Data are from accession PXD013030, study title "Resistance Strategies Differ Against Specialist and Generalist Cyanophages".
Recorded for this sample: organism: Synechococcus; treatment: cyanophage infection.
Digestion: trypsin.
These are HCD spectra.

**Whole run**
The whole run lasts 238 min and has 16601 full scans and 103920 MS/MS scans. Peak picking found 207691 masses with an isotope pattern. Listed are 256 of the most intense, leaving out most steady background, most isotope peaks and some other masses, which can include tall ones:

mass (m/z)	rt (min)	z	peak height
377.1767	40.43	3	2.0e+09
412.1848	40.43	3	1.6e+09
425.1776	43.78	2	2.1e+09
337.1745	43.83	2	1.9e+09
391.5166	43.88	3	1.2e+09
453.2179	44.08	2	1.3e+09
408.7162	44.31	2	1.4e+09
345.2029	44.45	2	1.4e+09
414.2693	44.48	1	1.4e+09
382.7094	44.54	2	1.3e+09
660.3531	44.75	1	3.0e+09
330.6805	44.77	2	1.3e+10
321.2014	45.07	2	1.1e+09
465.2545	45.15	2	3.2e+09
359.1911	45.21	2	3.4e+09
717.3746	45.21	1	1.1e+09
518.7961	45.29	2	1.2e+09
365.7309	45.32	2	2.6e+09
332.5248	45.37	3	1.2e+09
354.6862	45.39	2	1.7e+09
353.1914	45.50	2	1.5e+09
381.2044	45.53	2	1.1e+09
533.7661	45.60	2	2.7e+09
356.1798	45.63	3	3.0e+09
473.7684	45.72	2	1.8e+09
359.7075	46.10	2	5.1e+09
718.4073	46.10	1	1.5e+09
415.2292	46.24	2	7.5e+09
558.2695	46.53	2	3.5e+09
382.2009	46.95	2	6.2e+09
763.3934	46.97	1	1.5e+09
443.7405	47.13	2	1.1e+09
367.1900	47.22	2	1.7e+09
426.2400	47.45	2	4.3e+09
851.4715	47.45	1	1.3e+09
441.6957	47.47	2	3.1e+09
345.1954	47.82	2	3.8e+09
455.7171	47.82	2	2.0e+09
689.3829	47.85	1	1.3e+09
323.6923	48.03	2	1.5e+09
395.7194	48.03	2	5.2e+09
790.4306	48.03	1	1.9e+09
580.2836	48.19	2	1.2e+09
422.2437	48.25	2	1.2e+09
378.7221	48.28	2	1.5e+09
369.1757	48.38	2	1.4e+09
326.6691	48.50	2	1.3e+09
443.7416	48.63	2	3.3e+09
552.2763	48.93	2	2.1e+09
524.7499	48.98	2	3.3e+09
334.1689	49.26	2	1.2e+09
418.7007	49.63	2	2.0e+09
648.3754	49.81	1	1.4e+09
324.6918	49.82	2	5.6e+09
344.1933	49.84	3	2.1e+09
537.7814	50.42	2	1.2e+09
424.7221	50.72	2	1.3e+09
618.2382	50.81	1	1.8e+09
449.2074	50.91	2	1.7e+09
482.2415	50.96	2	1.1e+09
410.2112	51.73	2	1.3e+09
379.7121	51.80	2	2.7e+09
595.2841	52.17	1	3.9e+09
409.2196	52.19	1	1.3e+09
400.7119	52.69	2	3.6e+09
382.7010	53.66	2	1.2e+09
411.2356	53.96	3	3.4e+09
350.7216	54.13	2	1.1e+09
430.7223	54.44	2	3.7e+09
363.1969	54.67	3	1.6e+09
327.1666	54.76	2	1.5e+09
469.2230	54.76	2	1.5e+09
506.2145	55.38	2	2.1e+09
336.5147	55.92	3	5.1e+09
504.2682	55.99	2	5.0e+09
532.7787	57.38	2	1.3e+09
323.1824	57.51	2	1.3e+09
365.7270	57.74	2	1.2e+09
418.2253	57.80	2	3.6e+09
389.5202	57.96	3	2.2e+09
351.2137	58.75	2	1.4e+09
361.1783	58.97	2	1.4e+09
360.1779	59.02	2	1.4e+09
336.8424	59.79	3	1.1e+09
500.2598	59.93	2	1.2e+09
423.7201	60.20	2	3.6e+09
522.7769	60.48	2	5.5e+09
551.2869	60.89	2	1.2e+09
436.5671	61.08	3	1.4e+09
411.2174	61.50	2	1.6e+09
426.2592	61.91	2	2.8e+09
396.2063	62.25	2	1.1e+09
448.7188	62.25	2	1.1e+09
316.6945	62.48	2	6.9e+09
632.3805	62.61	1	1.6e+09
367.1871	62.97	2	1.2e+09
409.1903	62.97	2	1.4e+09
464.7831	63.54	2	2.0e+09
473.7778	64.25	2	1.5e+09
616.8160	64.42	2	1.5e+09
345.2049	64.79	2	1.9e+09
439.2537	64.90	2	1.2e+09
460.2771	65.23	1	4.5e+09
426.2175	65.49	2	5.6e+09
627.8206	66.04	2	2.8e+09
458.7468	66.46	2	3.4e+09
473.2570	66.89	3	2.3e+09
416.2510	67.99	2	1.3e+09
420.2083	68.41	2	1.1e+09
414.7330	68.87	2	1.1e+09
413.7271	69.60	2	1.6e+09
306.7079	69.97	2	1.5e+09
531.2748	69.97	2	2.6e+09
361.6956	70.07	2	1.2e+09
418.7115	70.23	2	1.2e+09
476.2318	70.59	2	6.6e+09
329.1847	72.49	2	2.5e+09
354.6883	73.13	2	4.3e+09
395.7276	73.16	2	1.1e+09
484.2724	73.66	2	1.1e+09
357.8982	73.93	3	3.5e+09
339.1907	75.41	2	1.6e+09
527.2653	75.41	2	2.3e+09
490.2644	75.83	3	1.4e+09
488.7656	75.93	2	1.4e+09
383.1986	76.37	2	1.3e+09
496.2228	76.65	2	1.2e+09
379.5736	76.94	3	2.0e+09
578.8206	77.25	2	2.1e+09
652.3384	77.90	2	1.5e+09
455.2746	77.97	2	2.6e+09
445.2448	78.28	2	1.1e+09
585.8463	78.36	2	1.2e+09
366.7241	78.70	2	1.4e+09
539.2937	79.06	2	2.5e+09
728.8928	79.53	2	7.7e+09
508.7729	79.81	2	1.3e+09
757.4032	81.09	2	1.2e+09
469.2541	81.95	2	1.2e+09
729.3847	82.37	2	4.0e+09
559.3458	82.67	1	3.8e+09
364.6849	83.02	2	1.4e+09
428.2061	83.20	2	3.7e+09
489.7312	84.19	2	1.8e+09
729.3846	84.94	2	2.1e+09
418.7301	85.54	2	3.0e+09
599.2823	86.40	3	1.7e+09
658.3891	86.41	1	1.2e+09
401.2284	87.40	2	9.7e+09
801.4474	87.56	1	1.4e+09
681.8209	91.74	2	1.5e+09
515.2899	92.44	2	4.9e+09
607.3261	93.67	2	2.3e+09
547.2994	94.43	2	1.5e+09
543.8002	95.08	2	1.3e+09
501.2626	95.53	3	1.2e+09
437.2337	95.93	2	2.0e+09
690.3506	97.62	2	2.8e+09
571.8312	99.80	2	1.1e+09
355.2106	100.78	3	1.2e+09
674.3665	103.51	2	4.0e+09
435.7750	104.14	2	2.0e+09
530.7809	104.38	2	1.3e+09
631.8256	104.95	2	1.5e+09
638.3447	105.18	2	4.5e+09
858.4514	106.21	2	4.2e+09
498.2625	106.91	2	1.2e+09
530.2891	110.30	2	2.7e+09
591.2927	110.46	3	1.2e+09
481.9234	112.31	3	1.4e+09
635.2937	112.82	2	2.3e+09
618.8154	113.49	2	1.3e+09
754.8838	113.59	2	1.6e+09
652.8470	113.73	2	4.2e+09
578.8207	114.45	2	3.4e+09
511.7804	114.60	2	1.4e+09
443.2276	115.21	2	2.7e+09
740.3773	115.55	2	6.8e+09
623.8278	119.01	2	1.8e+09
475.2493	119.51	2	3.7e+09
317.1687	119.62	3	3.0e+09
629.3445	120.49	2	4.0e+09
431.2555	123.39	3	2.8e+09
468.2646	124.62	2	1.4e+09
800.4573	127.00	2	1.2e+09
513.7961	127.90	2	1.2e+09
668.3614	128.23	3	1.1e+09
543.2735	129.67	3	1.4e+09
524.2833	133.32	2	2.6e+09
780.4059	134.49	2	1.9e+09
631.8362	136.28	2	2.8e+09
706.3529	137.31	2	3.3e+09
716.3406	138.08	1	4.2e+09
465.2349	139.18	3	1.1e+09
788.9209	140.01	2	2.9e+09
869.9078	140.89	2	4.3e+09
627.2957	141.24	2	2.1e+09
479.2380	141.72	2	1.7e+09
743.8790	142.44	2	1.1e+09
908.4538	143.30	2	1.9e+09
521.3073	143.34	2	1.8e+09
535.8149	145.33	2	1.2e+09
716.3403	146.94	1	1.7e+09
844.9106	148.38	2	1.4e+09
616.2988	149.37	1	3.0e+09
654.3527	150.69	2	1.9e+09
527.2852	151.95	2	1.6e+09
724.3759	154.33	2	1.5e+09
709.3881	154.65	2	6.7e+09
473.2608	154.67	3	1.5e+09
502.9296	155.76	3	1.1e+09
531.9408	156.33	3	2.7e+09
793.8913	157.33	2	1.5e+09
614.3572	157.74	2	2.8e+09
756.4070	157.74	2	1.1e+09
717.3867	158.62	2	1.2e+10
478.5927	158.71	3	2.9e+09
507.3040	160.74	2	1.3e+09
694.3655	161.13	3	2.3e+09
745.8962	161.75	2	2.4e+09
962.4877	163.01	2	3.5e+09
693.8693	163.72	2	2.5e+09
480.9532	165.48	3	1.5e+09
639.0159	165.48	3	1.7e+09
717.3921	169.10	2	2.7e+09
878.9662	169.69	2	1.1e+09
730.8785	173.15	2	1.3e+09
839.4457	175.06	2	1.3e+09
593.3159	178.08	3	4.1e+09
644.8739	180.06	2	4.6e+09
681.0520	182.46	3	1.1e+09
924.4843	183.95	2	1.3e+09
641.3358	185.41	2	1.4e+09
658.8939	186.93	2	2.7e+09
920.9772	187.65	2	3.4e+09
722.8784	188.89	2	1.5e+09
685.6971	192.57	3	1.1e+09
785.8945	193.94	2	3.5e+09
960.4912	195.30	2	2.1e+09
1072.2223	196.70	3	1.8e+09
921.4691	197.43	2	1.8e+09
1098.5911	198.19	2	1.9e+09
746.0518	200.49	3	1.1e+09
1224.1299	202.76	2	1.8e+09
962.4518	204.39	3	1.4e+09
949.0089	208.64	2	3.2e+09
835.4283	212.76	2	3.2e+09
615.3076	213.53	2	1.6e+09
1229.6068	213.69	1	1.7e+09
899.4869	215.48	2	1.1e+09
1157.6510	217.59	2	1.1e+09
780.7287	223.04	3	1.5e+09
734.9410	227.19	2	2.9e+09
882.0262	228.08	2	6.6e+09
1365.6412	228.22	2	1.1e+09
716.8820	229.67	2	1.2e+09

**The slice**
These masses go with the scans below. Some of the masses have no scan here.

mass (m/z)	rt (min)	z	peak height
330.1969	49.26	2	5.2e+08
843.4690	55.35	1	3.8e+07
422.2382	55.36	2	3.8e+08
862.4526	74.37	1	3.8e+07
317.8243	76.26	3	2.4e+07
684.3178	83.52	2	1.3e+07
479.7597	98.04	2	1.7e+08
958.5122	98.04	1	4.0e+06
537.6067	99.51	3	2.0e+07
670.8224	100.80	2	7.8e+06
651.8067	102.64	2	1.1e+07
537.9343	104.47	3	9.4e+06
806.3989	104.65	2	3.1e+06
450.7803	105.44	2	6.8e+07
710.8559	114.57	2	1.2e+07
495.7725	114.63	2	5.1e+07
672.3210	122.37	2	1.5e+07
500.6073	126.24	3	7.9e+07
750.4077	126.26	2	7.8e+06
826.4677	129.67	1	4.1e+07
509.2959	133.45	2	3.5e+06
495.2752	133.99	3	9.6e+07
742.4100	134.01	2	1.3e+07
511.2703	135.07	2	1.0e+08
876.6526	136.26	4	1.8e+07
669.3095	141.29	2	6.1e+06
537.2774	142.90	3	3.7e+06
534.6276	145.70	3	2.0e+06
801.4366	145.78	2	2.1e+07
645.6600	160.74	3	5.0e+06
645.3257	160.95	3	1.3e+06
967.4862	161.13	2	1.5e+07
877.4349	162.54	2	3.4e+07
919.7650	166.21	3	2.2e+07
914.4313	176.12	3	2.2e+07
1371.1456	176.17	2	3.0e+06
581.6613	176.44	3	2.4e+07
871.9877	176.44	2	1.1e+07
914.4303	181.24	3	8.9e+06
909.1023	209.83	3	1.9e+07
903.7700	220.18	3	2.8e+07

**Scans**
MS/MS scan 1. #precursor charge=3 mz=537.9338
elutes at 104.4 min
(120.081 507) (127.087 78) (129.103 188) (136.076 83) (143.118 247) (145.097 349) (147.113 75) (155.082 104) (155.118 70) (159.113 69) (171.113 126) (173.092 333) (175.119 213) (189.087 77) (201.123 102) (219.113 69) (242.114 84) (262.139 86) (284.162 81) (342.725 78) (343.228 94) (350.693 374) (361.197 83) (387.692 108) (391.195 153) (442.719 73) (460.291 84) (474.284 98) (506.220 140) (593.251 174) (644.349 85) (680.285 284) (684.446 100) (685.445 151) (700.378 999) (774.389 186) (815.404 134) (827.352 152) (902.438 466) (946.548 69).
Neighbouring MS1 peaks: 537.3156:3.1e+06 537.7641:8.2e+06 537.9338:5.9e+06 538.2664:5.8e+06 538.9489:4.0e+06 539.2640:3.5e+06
What it could be:
#1 VEKDLTVFSSN[Deamidated]SER | 90%
Ions assigned: 120.081 Imm-F; 175.119 y(1); 201.123 a(2); 284.162 b(5)-H2O^2; 391.195 y(3); 506.220 y(4); 593.251 y(5); 680.285 y(6); 827.352 y(7)

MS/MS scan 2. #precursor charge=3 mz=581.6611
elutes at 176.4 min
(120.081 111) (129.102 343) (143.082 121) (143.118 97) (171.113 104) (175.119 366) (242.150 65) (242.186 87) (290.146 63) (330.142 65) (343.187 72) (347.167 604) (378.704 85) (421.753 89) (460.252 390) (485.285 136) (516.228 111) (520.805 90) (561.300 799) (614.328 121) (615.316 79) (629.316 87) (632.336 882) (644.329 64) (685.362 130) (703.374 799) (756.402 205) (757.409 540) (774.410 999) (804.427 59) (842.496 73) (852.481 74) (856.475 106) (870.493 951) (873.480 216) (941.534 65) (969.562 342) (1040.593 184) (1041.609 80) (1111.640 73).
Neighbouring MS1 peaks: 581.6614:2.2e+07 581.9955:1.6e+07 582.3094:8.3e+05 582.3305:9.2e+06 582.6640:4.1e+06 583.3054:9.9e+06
What it could be:
#1 LKITDDALVAAATLGDR | 98%
Ions assigned: 143.082 internal-AA; 143.118 internal-VA-CO; 171.113 internal-VA; 175.119 y(1); 242.150 internal-VAA; 242.186 b(2); 290.146 y(2); 330.142 y(3)-NH3; 343.187 y(7)-H2O^2; 347.167 y(3); 378.704 y(8)-H2O^2; 460.252 y(4); 485.285 b(9)^2; 520.805 b(10)^2; 561.300 y(5); 614.328 y(6)-H2O; 615.316 y(6)-NH3; 632.336 y(6); 644.329 y(13)^2; 685.362 y(7)-H2O; 703.374 y(7); 756.402 y(8)-H2O; 757.409 b(7); 774.410 y(8); 842.496 a(8); 852.481 b(8)-H2O; 870.493 b(8); 873.480 y(9); 969.562 b(9); 1040.593 b(10); 1111.640 b(11)

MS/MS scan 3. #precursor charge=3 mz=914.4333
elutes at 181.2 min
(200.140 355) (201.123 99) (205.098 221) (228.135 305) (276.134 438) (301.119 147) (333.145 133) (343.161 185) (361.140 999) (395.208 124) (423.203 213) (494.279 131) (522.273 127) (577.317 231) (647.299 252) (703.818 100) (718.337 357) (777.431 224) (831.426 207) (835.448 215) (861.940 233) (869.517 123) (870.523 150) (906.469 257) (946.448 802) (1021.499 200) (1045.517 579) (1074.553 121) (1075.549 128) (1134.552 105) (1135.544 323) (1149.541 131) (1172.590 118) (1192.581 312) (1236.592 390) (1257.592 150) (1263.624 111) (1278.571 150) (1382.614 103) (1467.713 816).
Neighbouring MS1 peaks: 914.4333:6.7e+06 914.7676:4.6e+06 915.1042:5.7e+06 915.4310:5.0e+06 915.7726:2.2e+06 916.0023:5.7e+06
What it could be:
#1 NLDMSM[Oxidation]VDKVEQVTNDESIAM[Oxidation]ALR | 95%
#2 NLDM[Oxidation]SMVDKVEQVTNDESIAM[Oxidation]ALR | 5%
Localization is not certain.
Ions assigned (best match): 200.140 a(2); 228.135 b(2); 343.161 b(3); 577.317 y(5); 703.818 b(12)^2; 777.431 y(7); 906.469 y(8); 1021.499 y(9); 1134.552 y(20)^2; 1135.544 y(10); 1149.541 b(10); 1172.590 y(11)-CH4SO; 1236.592 y(11); 1257.592 y(22)^2; 1278.571 b(11)

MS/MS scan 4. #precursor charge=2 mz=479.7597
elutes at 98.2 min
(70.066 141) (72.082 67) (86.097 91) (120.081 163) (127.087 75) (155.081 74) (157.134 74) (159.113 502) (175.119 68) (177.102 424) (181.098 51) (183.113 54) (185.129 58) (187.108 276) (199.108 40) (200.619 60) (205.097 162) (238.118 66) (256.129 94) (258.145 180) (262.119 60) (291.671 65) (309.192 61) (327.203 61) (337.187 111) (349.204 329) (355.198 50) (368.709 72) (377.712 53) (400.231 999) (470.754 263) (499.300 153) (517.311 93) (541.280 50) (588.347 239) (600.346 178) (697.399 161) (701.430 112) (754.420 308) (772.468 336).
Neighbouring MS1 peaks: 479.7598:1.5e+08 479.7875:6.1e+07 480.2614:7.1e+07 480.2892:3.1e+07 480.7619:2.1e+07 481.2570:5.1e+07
What it could be:
#1 GFGPTVPGAR | 99%
Ions assigned: 70.066 Imm-P; 72.082 Imm-V; 120.081 Imm-F; 127.087 internal-GP-CO; 155.081 internal-GP; 175.119 y(1); 177.102 a(2); 181.098 internal-PT-H2O; 199.108 internal-PT; 205.097 b(2); 238.118 internal-GPT-H2O; 256.129 internal-GPT; 262.119 b(3); 291.671 y(6)-H2O^2; 349.204 y(7)^2; 355.198 internal-GPTV; 368.709 y(8)-H2O^2; 377.712 y(8)^2; 400.231 y(4); 470.754 precursor-H2O^2; 499.300 y(5); 541.280 b(6)-H2O; 600.346 y(6); 697.399 y(7); 754.420 y(8)

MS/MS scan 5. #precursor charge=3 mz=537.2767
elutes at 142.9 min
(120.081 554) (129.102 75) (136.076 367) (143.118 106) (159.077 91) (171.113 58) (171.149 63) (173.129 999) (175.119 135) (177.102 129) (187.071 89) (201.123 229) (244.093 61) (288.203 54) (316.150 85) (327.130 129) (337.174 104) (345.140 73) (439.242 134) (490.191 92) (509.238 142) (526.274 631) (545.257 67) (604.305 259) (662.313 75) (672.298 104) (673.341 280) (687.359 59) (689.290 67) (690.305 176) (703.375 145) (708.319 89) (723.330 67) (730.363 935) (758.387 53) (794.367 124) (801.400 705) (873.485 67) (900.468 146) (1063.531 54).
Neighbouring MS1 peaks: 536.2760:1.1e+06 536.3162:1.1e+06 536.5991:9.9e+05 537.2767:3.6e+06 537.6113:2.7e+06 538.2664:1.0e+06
What it could be:
#1 DPNAPEVALVSDQVR | 90%
Ions assigned: 175.119 y(1); 327.130 b(3); 604.305 y(5); 703.375 y(6); 723.330 b(7); 794.367 b(8)

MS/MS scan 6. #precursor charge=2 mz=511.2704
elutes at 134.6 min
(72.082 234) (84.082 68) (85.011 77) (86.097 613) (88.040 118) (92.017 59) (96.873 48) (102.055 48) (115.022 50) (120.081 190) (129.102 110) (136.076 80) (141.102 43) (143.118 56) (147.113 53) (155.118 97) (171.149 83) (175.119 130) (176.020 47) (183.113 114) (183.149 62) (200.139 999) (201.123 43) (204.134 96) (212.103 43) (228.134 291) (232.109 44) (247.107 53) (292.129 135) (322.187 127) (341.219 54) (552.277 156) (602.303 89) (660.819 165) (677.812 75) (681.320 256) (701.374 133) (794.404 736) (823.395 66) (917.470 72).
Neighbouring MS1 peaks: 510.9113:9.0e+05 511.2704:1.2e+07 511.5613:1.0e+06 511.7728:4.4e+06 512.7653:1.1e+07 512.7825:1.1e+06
What it could be:
#1 NILETEFR | 98%
Ions assigned: 86.097 Imm-L/I; 102.055 Imm-E; 120.081 Imm-F; 175.119 y(1); 200.139 a(2); 228.134 b(2); 322.187 y(2); 341.219 b(3); 552.277 y(4); 681.320 y(5); 794.404 y(6)

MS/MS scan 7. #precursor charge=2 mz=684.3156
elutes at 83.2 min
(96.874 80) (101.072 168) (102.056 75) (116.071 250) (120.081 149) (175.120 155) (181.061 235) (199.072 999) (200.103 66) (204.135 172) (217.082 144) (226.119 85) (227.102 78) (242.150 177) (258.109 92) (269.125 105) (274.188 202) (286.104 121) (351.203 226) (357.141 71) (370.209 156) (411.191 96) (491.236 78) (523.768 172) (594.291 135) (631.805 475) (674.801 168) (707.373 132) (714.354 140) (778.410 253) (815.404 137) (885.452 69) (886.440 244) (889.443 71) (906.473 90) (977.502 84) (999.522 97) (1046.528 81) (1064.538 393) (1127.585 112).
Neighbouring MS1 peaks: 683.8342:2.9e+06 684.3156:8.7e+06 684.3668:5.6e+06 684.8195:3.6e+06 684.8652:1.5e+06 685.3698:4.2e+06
What it could be: unidentified

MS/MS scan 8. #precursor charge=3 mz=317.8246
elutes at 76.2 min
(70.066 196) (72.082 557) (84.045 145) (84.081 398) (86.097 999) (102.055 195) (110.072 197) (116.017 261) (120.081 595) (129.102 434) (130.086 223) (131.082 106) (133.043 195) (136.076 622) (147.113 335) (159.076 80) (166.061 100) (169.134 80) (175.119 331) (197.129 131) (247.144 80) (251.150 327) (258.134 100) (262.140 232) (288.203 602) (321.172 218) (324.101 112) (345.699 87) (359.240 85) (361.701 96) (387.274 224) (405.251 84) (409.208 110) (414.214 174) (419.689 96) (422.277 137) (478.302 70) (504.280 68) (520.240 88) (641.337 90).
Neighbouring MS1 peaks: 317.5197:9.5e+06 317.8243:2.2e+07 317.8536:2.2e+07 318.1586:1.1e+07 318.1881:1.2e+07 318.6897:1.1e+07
What it could be:
#1 IHYEFDK | 99%
Ions assigned: 84.045 Imm-E-H2O; 84.081 Imm-K-NH3; 86.097 Imm-L/I; 102.055 Imm-E; 110.072 Imm-H; 120.081 Imm-F; 129.102 y(1)-H2O; 130.086 y(1)-NH3; 136.076 Imm-Y; 147.113 y(1); 251.150 b(2); 262.140 y(2); 409.208 y(3); 414.214 b(3); 419.689 y(6)^2; 520.240 y(4)-H2O

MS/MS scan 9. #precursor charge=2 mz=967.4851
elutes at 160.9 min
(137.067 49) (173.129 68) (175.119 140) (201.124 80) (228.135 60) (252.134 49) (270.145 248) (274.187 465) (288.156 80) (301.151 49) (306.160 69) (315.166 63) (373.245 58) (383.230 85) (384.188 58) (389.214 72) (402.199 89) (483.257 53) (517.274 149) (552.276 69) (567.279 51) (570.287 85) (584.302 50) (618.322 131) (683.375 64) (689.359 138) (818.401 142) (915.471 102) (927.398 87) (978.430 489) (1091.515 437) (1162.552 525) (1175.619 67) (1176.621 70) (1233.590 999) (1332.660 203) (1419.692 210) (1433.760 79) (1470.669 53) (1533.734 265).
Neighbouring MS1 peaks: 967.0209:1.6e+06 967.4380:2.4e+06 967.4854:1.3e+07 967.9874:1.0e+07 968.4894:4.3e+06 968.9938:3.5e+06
What it could be:
#1 ISSINSVAALC[Carbamidomethyl]EATGADVR | 99%
Ions assigned: 173.129 a(2); 175.119 y(1); 201.124 b(2); 228.135 internal-IN; 270.145 b(3)-H2O; 274.187 y(2); 288.156 b(3); 301.151 internal-NSV; 315.166 internal-SIN; 383.230 b(4)-H2O; 389.214 y(3); 402.199 internal-SSIN; 517.274 y(5); 584.302 b(6)-H2O; 618.322 y(6); 683.375 b(7)-H2O; 689.359 y(7); 818.401 y(8); 978.430 y(9); 1091.515 y(10); 1162.552 y(11); 1233.590 y(12); 1332.660 y(13); 1419.692 y(14); 1533.734 y(15)

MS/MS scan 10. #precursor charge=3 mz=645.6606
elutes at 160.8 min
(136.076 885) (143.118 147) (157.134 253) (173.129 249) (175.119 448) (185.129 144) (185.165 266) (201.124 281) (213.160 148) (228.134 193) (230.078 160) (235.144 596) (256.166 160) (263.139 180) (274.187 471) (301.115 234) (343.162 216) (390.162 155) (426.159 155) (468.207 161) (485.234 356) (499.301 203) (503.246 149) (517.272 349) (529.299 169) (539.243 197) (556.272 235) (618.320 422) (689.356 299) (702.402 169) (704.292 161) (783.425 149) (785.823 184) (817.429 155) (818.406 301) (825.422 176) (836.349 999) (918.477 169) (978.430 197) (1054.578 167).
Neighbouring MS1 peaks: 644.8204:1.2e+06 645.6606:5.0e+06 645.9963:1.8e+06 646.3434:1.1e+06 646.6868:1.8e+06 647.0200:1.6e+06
What it could be:
#1 ISSINSVAALC[Carbamidomethyl]EATGADVR via the M+1 peak | 90%
Ions assigned: 173.129 a(2); 175.119 y(1); 201.124 b(2); 256.166 internal-AAL; 274.187 y(2); 343.162 internal-GADV; 517.272 y(5); 618.320 y(6); 689.356 y(7); 818.406 y(8); 978.430 y(9)

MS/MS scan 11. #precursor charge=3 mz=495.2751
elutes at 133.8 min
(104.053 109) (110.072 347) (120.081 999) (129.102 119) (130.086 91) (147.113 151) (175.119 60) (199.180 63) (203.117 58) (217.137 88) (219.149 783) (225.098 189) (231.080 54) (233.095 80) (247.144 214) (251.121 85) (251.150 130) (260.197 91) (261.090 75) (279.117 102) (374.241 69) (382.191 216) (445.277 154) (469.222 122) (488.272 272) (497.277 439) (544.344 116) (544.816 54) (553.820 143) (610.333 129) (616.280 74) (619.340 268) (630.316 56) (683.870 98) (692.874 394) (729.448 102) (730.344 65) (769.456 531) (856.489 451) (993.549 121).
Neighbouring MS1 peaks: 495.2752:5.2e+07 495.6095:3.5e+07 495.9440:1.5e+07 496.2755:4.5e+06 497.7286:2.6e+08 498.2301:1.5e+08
What it could be:
#1 VFMLHSPQVANIK | 99%
Ions assigned: 104.053 Imm-M; 110.072 Imm-H; 120.081 Imm-F; 129.102 y(1)-H2O; 130.086 y(1)-NH3; 147.113 y(1); 219.149 a(2); 225.098 internal-HS; 247.144 b(2); 251.121 internal-FM-CO; 251.150 internal-LH; 260.197 y(2); 279.117 internal-FM; 374.241 y(3); 382.191 internal-MLH; 445.277 y(4); 469.222 internal-MLHS; 488.272 y(9)-H2O^2; 497.277 y(9)^2; 544.344 y(5); 544.816 y(10)-H2O^2; 553.820 y(10)^2; 610.333 y(11)-H2O^2; 619.340 y(11)^2; 683.870 y(12)-H2O^2; 692.874 y(12)^2; 769.456 y(7); 856.489 y(8); 993.549 y(9)

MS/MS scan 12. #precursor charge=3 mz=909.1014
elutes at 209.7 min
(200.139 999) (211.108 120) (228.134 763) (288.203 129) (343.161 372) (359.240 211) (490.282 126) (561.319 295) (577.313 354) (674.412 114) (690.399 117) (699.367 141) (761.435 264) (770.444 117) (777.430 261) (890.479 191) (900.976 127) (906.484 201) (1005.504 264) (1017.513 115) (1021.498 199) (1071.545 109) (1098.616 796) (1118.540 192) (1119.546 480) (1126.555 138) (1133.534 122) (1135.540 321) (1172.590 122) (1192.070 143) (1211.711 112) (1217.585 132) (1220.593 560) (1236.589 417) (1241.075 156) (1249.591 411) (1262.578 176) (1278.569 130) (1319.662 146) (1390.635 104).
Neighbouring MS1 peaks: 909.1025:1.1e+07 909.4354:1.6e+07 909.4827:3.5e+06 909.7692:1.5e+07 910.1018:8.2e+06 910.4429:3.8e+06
Against scan 3, the neutral mass is about 16.00 Da lighter. Shared peaks include that scan's b(2), b(3), y(5), y(7), y(9), y(10) and y(11). Shifted by that mass, divided by the ion's charge: scan 3's b(10) to 1133.534, b(11) to 1262.578, y(20)^2 to 1126.555, y(22)^2 to 1249.591.
What it could be:
#1 NLDMSMVDKVEQVTNDESIAM[Oxidation]ALR | 70%
#2 NLDMSM[Oxidation]VDKVEQVTNDESIAMALR | 25%
Localization is not certain.
Ions assigned (best match): 200.139 a(2); 211.108 b(2)-NH3; 228.134 b(2); 288.203 y(2); 343.161 b(3); 359.240 y(3); 577.313 y(5); 690.399 y(6); 777.430 y(7); 1017.513 y(18)^2; 1021.498 y(9); 1071.545 y(10)-CH4SO; 1126.555 y(20)^2; 1133.534 b(10); 1135.540 y(10); 1172.590 y(11)-CH4SO; 1192.070 y(21)^2; 1217.585 y(22)-CH4SO^2; 1236.589 y(11); 1241.075 y(22)-NH3^2; 1249.591 y(22)^2; 1262.578 b(11); 1390.635 b(12)

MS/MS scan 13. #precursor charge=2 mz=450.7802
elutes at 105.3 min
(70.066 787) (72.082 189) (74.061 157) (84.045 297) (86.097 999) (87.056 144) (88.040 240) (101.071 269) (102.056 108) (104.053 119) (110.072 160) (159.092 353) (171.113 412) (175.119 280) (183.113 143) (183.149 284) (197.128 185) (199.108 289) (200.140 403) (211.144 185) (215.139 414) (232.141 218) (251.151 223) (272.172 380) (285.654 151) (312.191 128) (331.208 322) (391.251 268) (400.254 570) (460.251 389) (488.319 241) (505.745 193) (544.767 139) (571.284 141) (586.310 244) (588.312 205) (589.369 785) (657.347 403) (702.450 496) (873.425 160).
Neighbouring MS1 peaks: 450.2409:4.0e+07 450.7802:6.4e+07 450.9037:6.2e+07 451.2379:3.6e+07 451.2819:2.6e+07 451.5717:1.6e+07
What it could be:
#1 TPLTTIVR | 99%
Ions assigned: 70.066 Imm-P; 72.082 Imm-V; 74.061 a(1); 86.097 Imm-L/I; 171.113 a(2); 175.119 y(1); 183.149 internal-PL-CO; 197.128 internal-LT-H2O; 199.108 b(2); 211.144 internal-PL; 215.139 internal-LT; 312.191 b(3); 391.251 y(7)-H2O^2; 400.254 y(7)^2; 488.319 y(4); 589.369 y(5); 702.450 y(6)

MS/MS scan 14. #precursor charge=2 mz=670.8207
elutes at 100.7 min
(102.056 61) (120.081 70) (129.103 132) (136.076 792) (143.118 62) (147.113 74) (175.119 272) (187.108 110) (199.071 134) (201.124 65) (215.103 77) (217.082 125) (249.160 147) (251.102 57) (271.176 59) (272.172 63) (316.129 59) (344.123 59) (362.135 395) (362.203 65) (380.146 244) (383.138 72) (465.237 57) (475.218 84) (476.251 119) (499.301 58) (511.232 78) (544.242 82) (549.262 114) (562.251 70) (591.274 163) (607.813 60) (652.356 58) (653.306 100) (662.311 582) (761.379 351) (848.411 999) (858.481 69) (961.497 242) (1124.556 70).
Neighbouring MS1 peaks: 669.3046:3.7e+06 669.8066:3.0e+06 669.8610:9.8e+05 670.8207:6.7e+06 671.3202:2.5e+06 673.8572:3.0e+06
What it could be:
#1 ESYLSVADNSGAK | 99%
Ions assigned: 102.056 a(1); 129.103 y(1)-H2O; 136.076 Imm-Y; 147.113 y(1); 187.108 internal-SV; 199.071 b(2)-H2O; 201.124 y(2)-NH3; 217.082 b(2); 251.102 internal-SY; 362.135 b(3)-H2O; 362.203 y(4); 380.146 b(3); 475.218 b(4)-H2O; 476.251 y(5); 562.251 b(5)-H2O; 591.274 y(6); 662.311 y(7); 761.379 y(8); 848.411 y(9); 961.497 y(10); 1124.556 y(11)

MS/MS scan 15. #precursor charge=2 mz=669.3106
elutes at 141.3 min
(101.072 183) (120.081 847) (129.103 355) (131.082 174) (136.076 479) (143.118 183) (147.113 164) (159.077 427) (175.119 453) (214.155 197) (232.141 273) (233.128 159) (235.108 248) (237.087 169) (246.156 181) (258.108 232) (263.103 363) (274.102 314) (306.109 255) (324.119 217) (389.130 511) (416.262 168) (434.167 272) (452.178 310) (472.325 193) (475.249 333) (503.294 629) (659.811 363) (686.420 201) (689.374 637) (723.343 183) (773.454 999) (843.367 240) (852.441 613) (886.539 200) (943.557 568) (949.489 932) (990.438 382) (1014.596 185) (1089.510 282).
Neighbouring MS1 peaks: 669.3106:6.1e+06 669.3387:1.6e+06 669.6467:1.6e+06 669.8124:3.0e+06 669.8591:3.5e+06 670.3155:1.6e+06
What it could be:
#1 TGDDPYWSAIGR | 99%
Ions assigned: 131.082 a(2); 136.076 Imm-Y; 159.077 b(2); 175.119 y(1); 232.141 y(2); 274.102 b(3); 389.130 b(4); 416.262 y(4); 475.249 y(8)^2; 503.294 y(5); 689.374 y(6); 852.441 y(7); 949.489 y(8)

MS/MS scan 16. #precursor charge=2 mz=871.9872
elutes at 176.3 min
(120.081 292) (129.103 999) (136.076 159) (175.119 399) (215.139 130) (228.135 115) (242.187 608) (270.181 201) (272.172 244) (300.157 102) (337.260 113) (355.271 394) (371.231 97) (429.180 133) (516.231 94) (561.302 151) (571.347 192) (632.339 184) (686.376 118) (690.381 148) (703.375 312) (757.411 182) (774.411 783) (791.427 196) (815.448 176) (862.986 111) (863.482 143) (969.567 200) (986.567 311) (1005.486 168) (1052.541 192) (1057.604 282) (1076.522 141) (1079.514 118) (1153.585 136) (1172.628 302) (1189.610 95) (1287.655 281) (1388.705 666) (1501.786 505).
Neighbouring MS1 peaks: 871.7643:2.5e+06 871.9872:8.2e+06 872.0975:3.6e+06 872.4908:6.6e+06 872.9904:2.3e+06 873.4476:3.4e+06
The same neutral mass as scan 2, at another charge and at about the same time. Recurring here: that scan's b(2), b(7), b(9), y(1), y(5), y(6), y(7) and y(8).
What it could be:
#1 LKITDDALVAAATLGDR | 99%
Ions assigned: 175.119 y(1); 215.139 internal-IT; 242.187 b(2); 300.157 internal-DAL; 337.260 b(3)-H2O; 355.271 b(3); 561.302 y(5); 571.347 b(5); 632.339 y(6); 686.376 b(6); 703.375 y(7); 757.411 b(7); 774.411 y(8); 815.448 y(16)^2; 862.986 precursor-H2O^2; 863.482 precursor-NH3^2; 969.567 b(9); 986.567 y(10); 1057.604 y(11); 1172.628 y(12); 1287.655 y(13); 1388.705 y(14); 1501.786 y(15)

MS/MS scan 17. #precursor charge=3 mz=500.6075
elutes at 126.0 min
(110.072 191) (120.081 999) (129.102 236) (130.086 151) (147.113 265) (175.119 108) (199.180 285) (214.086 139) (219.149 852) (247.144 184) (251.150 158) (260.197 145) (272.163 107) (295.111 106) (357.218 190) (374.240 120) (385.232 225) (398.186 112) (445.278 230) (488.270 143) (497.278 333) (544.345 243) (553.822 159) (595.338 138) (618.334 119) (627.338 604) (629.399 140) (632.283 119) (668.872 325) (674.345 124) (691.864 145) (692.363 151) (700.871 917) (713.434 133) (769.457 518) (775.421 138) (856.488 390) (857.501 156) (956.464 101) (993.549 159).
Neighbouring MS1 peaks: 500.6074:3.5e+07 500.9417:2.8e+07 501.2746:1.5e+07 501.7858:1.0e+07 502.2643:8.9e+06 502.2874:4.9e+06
Relative to scan 11, this peptide measures about 16.00 Da heavier. The peaks in common include that scan's y(3), y(4), y(5), y(7), y(8), y(9), y(9)^2 and y(10)^2. Shifted by that mass, divided by the ion's charge: scan 11's y(11)^2 to 627.338, y(12)^2 to 700.871.
What it could be:
#1 VFM[Oxidation]LHSPQVANIK | 99%
Ions assigned: 110.072 Imm-H; 120.081 Imm-F; 129.102 y(1)-H2O; 130.086 y(1)-NH3; 147.113 y(1); 219.149 a(2); 247.144 b(2); 251.150 internal-LH; 260.197 y(2); 295.111 internal-FM[Oxidation]; 357.218 y(3)-NH3; 374.240 y(3); 385.232 y(7)^2; 398.186 internal-M[Oxidation]LH; 445.278 y(4); 488.270 y(9)-H2O^2; 497.278 y(9)^2; 544.345 y(5); 553.822 y(10)^2; 595.338 y(11)-CH4SO^2; 618.334 y(11)-H2O^2; 627.338 y(11)^2; 668.872 y(12)-CH4SO^2; 691.864 y(12)-H2O^2; 692.363 y(12)-NH3^2; 700.871 y(12)^2; 769.457 y(7); 856.488 y(8); 956.464 b(8); 993.549 y(9)

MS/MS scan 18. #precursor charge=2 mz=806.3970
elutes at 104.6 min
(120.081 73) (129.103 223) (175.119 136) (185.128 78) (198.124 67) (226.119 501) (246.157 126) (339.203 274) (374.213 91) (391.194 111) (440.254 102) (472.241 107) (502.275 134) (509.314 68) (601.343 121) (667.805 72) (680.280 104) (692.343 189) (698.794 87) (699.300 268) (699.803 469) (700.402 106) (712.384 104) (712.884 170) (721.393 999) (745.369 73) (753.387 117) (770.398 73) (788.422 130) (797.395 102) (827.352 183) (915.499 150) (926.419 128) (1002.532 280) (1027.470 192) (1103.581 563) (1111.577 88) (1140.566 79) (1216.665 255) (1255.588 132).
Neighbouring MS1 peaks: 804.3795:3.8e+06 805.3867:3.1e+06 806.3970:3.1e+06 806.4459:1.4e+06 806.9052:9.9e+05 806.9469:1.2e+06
The same neutral mass as scan 1, in a different charge state and at about the same time. Shared peaks include scan 1's y(1), y(3), y(6) and y(7).
What it could be:
#1 VEKDLTVFSSN[Deamidated]SER | 95%
Ions assigned: 120.081 Imm-F; 175.119 y(1); 339.203 b(3)-H2O; 391.194 y(3); 472.241 b(4); 680.280 y(6); 692.343 y(12)^2; 797.395 precursor-H2O^2; 827.352 y(7); 926.419 y(8); 1027.470 y(9); 1140.566 y(10); 1255.588 y(11)

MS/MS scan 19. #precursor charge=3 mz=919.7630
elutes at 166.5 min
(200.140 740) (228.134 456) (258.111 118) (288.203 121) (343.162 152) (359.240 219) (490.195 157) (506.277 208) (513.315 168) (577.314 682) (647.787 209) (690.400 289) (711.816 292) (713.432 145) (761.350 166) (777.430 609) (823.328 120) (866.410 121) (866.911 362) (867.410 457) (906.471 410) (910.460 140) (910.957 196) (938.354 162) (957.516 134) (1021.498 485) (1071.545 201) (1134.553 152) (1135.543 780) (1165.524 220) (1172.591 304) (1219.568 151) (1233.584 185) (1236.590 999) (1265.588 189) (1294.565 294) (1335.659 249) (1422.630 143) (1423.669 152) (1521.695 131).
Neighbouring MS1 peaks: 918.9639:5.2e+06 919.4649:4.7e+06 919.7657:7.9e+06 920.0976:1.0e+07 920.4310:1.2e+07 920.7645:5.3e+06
Compared with scan 3, this peptide measures about 15.99 Da heavier. Shared peaks include scan 3's b(2), b(3), y(5), y(7), y(8), y(9), y(10) and y(11). Moved by the same mass, divided by the ion's charge: that scan's b(10) to 1165.524, b(11) to 1294.565, b(12)^2 to 711.816, y(22)^2 to 1265.588.
What it could be:
#1 NLDMSM[Dioxidation]VDKVEQVTNDESIAM[Oxidation]ALR | 60%
#2 NLDM[Dioxidation]SMVDKVEQVTNDESIAM[Oxidation]ALR | 30%
Localization is not certain.
Ions assigned (best match): 200.140 a(2); 228.134 b(2); 288.203 y(2); 343.162 b(3); 359.240 y(3); 506.277 y(4); 513.315 y(5)-CH4SO; 577.314 y(5); 647.787 b(11)^2; 690.400 y(6); 711.816 b(12)^2; 713.432 y(7)-CH4SO; 761.350 b(13)^2; 777.430 y(7); 823.328 b(7); 906.471 y(8); 910.460 y(16)^2; 910.957 y(16)^2 iso1; 938.354 b(8); 1021.498 y(9); 1071.545 y(10)-CH4SO; 1135.543 y(10); 1165.524 b(10); 1172.591 y(11)-CH4SO; 1219.568 y(11)-NH3; 1233.584 y(22)-CH4SO^2; 1236.590 y(11); 1265.588 y(22)^2; 1294.565 b(11); 1335.659 y(12); 1422.630 b(12); 1521.695 b(13)

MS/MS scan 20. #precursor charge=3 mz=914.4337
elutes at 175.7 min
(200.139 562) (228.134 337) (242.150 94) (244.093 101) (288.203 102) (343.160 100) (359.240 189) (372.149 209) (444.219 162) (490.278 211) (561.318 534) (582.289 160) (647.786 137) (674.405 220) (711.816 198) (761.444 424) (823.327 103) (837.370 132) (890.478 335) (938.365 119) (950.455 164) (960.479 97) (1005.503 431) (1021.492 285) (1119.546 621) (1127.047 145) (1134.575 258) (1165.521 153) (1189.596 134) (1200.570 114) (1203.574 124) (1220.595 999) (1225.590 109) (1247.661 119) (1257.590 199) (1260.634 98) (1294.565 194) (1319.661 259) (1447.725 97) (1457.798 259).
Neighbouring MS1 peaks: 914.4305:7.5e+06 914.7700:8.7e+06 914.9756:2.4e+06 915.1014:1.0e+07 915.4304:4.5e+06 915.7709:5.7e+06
The same precursor as scan 3, but 6 min earlier. A modification may sit on another residue here, which would move the fragments between the two sites. Recurring here: scan 3's b(2), b(3) and y(22)^2.
What it could be:
#1 NLDM[Oxidation]SM[Oxidation]VDKVEQVTNDESIAMALR | 99%
Ions assigned: 200.139 a(2); 228.134 b(2); 288.203 y(2); 343.160 b(3); 359.240 y(3); 490.278 y(4); 561.318 y(5); 647.786 b(11)^2; 674.405 y(6); 711.816 b(12)^2; 823.327 b(7); 890.478 y(8); 938.365 b(8); 1005.503 y(9); 1119.546 y(10); 1165.521 b(10); 1203.574 y(11)-NH3; 1220.595 y(11); 1257.590 y(22)^2; 1294.565 b(11); 1319.661 y(12); 1447.725 y(13)

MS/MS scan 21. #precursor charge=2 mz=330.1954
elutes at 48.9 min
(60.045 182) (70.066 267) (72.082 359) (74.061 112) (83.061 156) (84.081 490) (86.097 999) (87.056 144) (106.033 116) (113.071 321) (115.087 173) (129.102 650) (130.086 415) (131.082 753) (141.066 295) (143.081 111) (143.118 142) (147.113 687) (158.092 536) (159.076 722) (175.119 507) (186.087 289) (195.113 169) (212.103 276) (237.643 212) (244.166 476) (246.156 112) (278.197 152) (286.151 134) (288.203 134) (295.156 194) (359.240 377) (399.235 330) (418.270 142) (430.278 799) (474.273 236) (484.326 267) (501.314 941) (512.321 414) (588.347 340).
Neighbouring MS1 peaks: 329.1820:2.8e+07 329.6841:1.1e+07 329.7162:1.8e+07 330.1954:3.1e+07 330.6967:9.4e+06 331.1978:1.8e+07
What it could be:
#1 ASAAALR | 99%
Ions assigned: 60.045 Imm-S; 86.097 Imm-L/I; 115.087 internal-AA-CO; 131.082 a(2); 141.066 b(2)-H2O; 143.081 internal-AA; 158.092 y(1)-NH3; 159.076 b(2); 175.119 y(1); 212.103 b(3)-H2O; 288.203 y(2); 359.240 y(3); 430.278 y(4); 501.314 y(5); 588.347 y(6)

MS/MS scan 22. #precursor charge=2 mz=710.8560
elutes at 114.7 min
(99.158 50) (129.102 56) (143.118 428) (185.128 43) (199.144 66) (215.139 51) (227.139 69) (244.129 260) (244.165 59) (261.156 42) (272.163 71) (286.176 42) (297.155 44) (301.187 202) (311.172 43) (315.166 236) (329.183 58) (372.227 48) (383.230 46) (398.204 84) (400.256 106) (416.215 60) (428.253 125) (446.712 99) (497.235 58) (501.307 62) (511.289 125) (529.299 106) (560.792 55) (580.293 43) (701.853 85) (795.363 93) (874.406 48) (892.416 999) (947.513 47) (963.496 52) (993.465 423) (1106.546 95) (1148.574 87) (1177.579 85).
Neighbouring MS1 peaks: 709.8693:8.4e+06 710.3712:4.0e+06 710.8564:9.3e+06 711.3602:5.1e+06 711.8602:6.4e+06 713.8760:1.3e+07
What it could be:
#1 SGVALTPGSGFGEGGK | 90%
Ions assigned: 129.102 y(1)-H2O; 185.128 internal-AL; 215.139 internal-LT; 244.129 b(3); 261.156 y(3); 286.176 internal-ALT; 297.155 b(4)-H2O; 315.166 b(4); 383.230 internal-ALTP; 400.256 a(5); 428.253 b(5); 446.712 y(10)^2; 497.235 y(11)^2; 501.307 a(6); 511.289 b(6)-H2O; 529.299 b(6); 580.293 y(13)-H2O^2; 701.853 precursor-H2O^2; 795.363 y(9); 874.406 y(10)-H2O; 892.416 y(10); 993.465 y(11); 1106.546 y(12); 1177.579 y(13)

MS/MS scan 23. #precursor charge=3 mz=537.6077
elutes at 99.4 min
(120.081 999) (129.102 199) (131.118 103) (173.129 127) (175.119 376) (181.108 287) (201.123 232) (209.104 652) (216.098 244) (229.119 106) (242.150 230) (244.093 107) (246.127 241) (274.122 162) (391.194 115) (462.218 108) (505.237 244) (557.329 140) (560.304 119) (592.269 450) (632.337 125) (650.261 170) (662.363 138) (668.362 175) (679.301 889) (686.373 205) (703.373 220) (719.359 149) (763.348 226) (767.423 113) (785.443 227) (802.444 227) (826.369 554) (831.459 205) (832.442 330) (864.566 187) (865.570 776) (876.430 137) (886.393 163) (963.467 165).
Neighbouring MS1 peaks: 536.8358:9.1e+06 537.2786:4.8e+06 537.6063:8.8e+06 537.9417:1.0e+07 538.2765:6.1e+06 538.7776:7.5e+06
Relative to scan 18, the neutral mass is about 0.98 Da lighter. The peaks in common include scan 18's y(1) and y(3). Moved by the same mass: scan 18's y(6) to 679.301, y(7) to 826.369.
What it could be:
#1 VEKDLTVFSSNSER | 99%
Ions assigned: 120.081 Imm-F; 175.119 y(1); 201.123 a(2); 229.119 b(2); 391.194 y(3); 505.237 y(4); 592.269 y(5); 668.362 b(6)-H2O; 679.301 y(6); 686.373 b(6); 767.423 b(7)-H2O; 785.443 b(7); 826.369 y(7)

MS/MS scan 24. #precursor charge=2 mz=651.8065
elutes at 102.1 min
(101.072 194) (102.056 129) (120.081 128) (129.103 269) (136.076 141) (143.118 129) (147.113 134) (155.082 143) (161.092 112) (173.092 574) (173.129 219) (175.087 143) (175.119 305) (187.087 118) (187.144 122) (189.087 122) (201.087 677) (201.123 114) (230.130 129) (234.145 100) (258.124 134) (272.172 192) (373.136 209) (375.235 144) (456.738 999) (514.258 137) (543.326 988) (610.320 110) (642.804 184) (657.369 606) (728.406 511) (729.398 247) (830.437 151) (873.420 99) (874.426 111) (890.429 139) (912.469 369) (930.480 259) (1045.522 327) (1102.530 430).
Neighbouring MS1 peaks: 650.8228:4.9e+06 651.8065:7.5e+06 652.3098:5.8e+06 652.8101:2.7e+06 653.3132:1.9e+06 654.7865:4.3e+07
What it could be:
#1 AEGDW[Oxidation]ANPASIR | 90%
Ions assigned: 102.056 Imm-E; 173.092 a(2); 173.129 internal-SI-CO; 175.119 y(1); 201.087 b(2); 201.123 internal-SI; 373.136 b(4); 375.235 y(3); 456.738 y(8)-H2O^2; 543.326 y(5); 642.804 precursor-H2O^2; 657.369 y(6); 728.406 y(7); 912.469 y(8)-H2O; 930.480 y(8); 1102.530 y(10)

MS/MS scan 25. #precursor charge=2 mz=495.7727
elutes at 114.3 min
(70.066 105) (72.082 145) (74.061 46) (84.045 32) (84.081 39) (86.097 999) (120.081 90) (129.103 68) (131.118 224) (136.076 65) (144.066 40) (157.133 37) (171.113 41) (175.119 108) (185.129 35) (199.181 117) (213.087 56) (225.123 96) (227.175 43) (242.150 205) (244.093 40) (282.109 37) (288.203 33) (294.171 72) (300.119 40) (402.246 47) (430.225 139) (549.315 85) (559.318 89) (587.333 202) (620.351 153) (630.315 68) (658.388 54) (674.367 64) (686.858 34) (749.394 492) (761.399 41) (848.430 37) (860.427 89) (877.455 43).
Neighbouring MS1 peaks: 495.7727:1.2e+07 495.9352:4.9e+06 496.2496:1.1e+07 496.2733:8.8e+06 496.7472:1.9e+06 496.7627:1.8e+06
What it could be:
#1 LQEAFNLR | 99%
Ions assigned: 84.045 Imm-E-H2O; 86.097 Imm-L/I; 120.081 Imm-F; 175.119 y(1); 225.123 b(2)-NH3; 242.150 b(2); 288.203 y(2); 402.246 y(3); 430.225 y(7)-H2O^2; 549.315 y(4); 620.351 y(5); 749.394 y(6); 860.427 y(7)-NH3; 877.455 y(7)

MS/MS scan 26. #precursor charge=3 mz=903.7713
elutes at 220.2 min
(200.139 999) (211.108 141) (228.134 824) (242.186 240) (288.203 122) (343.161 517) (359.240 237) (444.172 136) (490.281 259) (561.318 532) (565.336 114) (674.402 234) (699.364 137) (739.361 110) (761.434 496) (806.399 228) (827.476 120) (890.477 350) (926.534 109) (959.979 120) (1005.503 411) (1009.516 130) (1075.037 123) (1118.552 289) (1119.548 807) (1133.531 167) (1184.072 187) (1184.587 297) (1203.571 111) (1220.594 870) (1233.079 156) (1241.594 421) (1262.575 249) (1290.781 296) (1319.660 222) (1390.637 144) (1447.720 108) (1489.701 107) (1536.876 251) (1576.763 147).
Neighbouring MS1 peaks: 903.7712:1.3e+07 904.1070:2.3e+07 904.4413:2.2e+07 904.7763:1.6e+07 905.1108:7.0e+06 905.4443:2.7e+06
Compared with scan 3, the neutral mass is about 31.99 Da lighter. Recurring here: that scan's b(2) and b(3). Shifted by that mass, divided by the ion's charge: scan 3's y(20)^2 to 1118.552, y(22)^2 to 1241.594.
What it could be:
#1 NLDMSMVDKVEQVTNDESIAMALR | 99%
Ions assigned: 200.139 a(2); 211.108 b(2)-NH3; 228.134 b(2); 288.203 y(2); 343.161 b(3); 359.240 y(3); 490.281 y(4); 561.318 y(5); 674.402 y(6); 761.434 y(7); 890.477 y(8); 959.979 y(17)^2; 1005.503 y(9); 1009.516 y(18)^2; 1075.037 y(19)^2; 1118.552 y(20)^2; 1119.548 y(10); 1133.531 b(10); 1184.072 y(21)^2; 1203.571 y(11)-NH3; 1220.594 y(11); 1233.079 y(22)-NH3^2; 1241.594 y(22)^2; 1262.575 b(11); 1319.660 y(12); 1390.637 b(12); 1447.720 y(13); 1489.701 b(13); 1576.763 y(14)

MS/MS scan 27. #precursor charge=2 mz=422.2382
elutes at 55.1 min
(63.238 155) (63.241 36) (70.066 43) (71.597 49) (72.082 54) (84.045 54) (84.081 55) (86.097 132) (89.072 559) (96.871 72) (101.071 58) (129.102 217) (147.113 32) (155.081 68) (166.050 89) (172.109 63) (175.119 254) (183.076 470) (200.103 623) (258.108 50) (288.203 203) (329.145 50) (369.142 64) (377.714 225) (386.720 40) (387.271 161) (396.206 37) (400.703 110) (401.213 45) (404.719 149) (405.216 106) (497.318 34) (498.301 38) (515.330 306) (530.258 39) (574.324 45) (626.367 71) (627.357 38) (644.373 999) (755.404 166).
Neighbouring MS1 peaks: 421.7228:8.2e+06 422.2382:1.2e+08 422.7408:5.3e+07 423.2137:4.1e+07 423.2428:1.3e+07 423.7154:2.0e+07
What it could be:
#1 AQEQVLR | 99%
Ions assigned: 72.082 Imm-V; 84.045 Imm-E-H2O; 86.097 Imm-L/I; 101.071 Imm-Q; 172.109 a(2); 175.119 y(1); 183.076 b(2)-NH3; 200.103 b(2); 258.108 internal-QE; 288.203 y(2); 329.145 b(3); 377.714 y(6)-H2O^2; 386.720 y(6)^2; 387.271 y(3); 497.318 y(4)-H2O; 498.301 y(4)-NH3; 515.330 y(4); 626.367 y(5)-H2O; 644.373 y(5); 755.404 y(6)-NH3

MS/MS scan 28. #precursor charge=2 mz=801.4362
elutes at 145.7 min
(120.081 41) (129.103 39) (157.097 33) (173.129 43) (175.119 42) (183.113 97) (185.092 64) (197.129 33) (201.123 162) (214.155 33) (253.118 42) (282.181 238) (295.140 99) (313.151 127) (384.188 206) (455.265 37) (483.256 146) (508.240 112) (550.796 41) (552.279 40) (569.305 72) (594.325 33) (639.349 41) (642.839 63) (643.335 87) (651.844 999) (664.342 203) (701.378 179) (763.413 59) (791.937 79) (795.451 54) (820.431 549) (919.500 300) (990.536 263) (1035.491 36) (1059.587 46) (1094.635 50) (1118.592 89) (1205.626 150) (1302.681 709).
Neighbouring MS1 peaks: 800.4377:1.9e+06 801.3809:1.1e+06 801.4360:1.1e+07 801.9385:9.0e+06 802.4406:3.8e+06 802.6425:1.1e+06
What it could be:
#1 ISVPSQAVGVRPSASF | 99%
Ions assigned: 120.081 Imm-F; 129.103 internal-VG-CO; 157.097 internal-VG; 173.129 a(2); 183.113 b(2)-H2O; 185.092 internal-PS; 197.129 internal-VP; 201.123 b(2); 253.118 y(2); 282.181 b(3)-H2O; 295.140 internal-PSQ-H2O; 313.151 internal-PSQ; 384.188 internal-PSQA; 483.256 internal-PSQAV; 508.240 y(5); 550.796 y(11)-H2O^2; 594.325 b(6)-H2O; 642.839 y(13)-H2O^2; 643.335 y(13)-NH3^2; 651.844 y(13)^2; 664.342 y(6); 701.378 y(14)^2; 763.413 y(7); 820.431 y(8); 919.500 y(9); 990.536 y(10); 1094.635 b(11); 1118.592 y(11); 1205.626 y(12); 1302.681 y(13)

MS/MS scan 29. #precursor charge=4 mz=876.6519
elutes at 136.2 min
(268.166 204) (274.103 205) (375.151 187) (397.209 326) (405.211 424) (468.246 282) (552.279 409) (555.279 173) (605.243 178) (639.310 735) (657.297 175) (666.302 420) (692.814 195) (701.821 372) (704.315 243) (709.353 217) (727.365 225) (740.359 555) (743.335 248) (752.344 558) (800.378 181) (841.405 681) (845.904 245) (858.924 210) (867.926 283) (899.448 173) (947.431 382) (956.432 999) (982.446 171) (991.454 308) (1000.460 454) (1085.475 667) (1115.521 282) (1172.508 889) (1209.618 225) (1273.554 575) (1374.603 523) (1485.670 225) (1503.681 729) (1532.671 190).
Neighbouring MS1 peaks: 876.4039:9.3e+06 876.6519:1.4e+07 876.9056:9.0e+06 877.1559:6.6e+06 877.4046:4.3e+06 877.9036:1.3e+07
What it could be: unidentified

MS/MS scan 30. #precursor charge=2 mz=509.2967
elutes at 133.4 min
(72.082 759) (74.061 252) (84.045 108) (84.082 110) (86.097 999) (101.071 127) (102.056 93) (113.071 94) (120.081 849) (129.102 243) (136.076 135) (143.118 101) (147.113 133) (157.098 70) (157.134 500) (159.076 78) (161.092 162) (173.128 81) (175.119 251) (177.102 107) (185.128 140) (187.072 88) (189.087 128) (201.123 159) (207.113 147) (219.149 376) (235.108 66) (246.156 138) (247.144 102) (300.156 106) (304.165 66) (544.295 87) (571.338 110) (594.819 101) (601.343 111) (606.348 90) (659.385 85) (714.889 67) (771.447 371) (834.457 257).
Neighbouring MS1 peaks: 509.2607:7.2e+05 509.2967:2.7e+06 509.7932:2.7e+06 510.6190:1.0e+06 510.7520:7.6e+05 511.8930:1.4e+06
What it could be:
#1 FVGLANLQR | 95%
Ions assigned: 72.082 Imm-V; 84.045 Imm-Q-NH3; 86.097 Imm-L/I; 101.071 Imm-Q; 120.081 Imm-F; 129.102 internal-VG-CO; 157.098 internal-VG; 157.134 internal-LA-CO; 175.119 y(1); 185.128 internal-LA; 219.149 a(2); 247.144 b(2); 304.165 b(3); 601.343 y(5); 771.447 y(7)

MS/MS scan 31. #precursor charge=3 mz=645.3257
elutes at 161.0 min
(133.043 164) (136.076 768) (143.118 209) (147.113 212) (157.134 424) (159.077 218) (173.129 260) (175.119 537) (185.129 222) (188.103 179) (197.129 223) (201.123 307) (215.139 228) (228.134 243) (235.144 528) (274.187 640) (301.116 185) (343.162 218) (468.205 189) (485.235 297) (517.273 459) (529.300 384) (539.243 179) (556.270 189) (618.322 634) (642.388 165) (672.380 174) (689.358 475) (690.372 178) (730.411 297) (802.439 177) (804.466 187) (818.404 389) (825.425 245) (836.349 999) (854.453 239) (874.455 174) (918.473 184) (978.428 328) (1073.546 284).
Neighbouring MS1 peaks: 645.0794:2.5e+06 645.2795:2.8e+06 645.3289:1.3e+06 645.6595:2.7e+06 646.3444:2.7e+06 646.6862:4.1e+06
The same neutral mass as scan 9, in a different charge state and at about the same time. Recurring here: that scan's b(2), y(1), y(2), y(5), y(6), y(7), y(8) and y(9).
What it could be:
#1 ISSINSVAALC[Carbamidomethyl]EATGADVR | 90%
Ions assigned: 133.043 Imm-C(cam); 173.129 a(2); 175.119 y(1); 201.123 b(2); 274.187 y(2); 343.162 internal-GADV; 517.273 y(5); 618.322 y(6); 689.358 y(7); 818.404 y(8); 978.428 y(9)

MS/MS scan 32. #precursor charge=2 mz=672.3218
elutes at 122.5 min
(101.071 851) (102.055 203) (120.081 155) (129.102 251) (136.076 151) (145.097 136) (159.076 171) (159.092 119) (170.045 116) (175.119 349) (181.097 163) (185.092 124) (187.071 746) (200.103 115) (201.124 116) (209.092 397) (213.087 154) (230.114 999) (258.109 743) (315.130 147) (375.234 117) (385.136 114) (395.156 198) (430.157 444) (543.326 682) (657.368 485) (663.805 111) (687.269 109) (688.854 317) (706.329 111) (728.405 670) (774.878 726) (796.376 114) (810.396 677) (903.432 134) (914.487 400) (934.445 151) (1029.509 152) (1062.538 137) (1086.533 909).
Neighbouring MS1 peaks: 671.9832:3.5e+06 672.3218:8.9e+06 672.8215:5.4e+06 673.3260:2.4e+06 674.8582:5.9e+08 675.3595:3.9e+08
Compared with scan 24, the neutral mass is about 41.03 Da heavier. Recurring here: scan 24's y(1), y(3), y(5), y(6) and y(7).
What it could be:
#1 [Carbamidomethyl]-AEGDWANPASIR | 70%
#2 AE[Carbamidomethyl]GDWANPASIR | 5%
Localization is not certain.
Ions assigned (best match): 101.071 a(1); 102.055 Imm-E; 159.076 internal-AS; 159.092 Imm-W; 175.119 y(1); 187.071 internal-EG; 201.124 internal-SI; 230.114 a(2); 258.109 b(2); 315.130 b(3); 375.234 y(3); 430.157 b(4); 543.326 y(5); 657.368 y(6); 663.805 precursor-NH3^2; 687.269 b(6); 728.405 y(7); 914.487 y(8); 1029.509 y(9); 1086.533 y(10)

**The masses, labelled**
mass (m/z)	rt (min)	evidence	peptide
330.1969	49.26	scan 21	ASAAALR
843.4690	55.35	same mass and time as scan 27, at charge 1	AQEQVLR
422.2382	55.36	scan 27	AQEQVLR
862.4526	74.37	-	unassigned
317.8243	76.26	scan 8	IHYEFDK
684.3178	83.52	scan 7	unassigned
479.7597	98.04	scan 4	GFGPTVPGAR
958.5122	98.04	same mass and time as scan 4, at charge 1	GFGPTVPGAR
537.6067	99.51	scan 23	VEKDLTVFSSNSER
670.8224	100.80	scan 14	ESYLSVADNSGAK
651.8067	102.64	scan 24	AEGDW[Oxidation]ANPASIR
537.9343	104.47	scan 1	VEKDLTVFSSN[Deamidated]SER
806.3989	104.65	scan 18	VEKDLTVFSSN[Deamidated]SER
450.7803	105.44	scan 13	TPLTTIVR
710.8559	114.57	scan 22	SGVALTPGSGFGEGGK
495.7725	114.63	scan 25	LQEAFNLR
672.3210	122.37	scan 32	[Carbamidomethyl]-AEGDWANPASIR (uncertain)
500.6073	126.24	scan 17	VFM[Oxidation]LHSPQVANIK
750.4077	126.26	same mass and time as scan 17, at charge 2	VFM[Oxidation]LHSPQVANIK
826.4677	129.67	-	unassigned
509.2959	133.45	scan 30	FVGLANLQR
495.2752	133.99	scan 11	VFMLHSPQVANIK
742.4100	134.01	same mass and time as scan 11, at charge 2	VFMLHSPQVANIK
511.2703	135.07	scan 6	NILETEFR
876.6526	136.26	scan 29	unassigned
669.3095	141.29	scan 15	TGDDPYWSAIGR
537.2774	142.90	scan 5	DPNAPEVALVSDQVR
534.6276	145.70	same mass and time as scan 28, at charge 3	ISVPSQAVGVRPSASF
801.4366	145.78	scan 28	ISVPSQAVGVRPSASF
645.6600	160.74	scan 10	ISSINSVAALC[Carbamidomethyl]EATGADVR via the M+1 peak
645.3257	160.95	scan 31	ISSINSVAALC[Carbamidomethyl]EATGADVR
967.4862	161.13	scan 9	ISSINSVAALC[Carbamidomethyl]EATGADVR
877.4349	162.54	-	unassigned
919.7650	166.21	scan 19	NLDMSM[Dioxidation]VDKVEQVTNDESIAM[Oxidation]ALR (site uncertain)
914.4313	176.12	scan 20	NLDM[Oxidation]SM[Oxidation]VDKVEQVTNDESIAMALR
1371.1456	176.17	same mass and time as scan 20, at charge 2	NLDM[Oxidation]SM[Oxidation]VDKVEQVTNDESIAMALR
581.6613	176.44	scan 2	LKITDDALVAAATLGDR
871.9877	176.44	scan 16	LKITDDALVAAATLGDR
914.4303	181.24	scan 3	NLDMSM[Oxidation]VDKVEQVTNDESIAM[Oxidation]ALR (site uncertain)
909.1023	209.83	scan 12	NLDMSMVDKVEQVTNDESIAM[Oxidation]ALR (site uncertain)
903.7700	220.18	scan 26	NLDMSMVDKVEQVTNDESIAMALR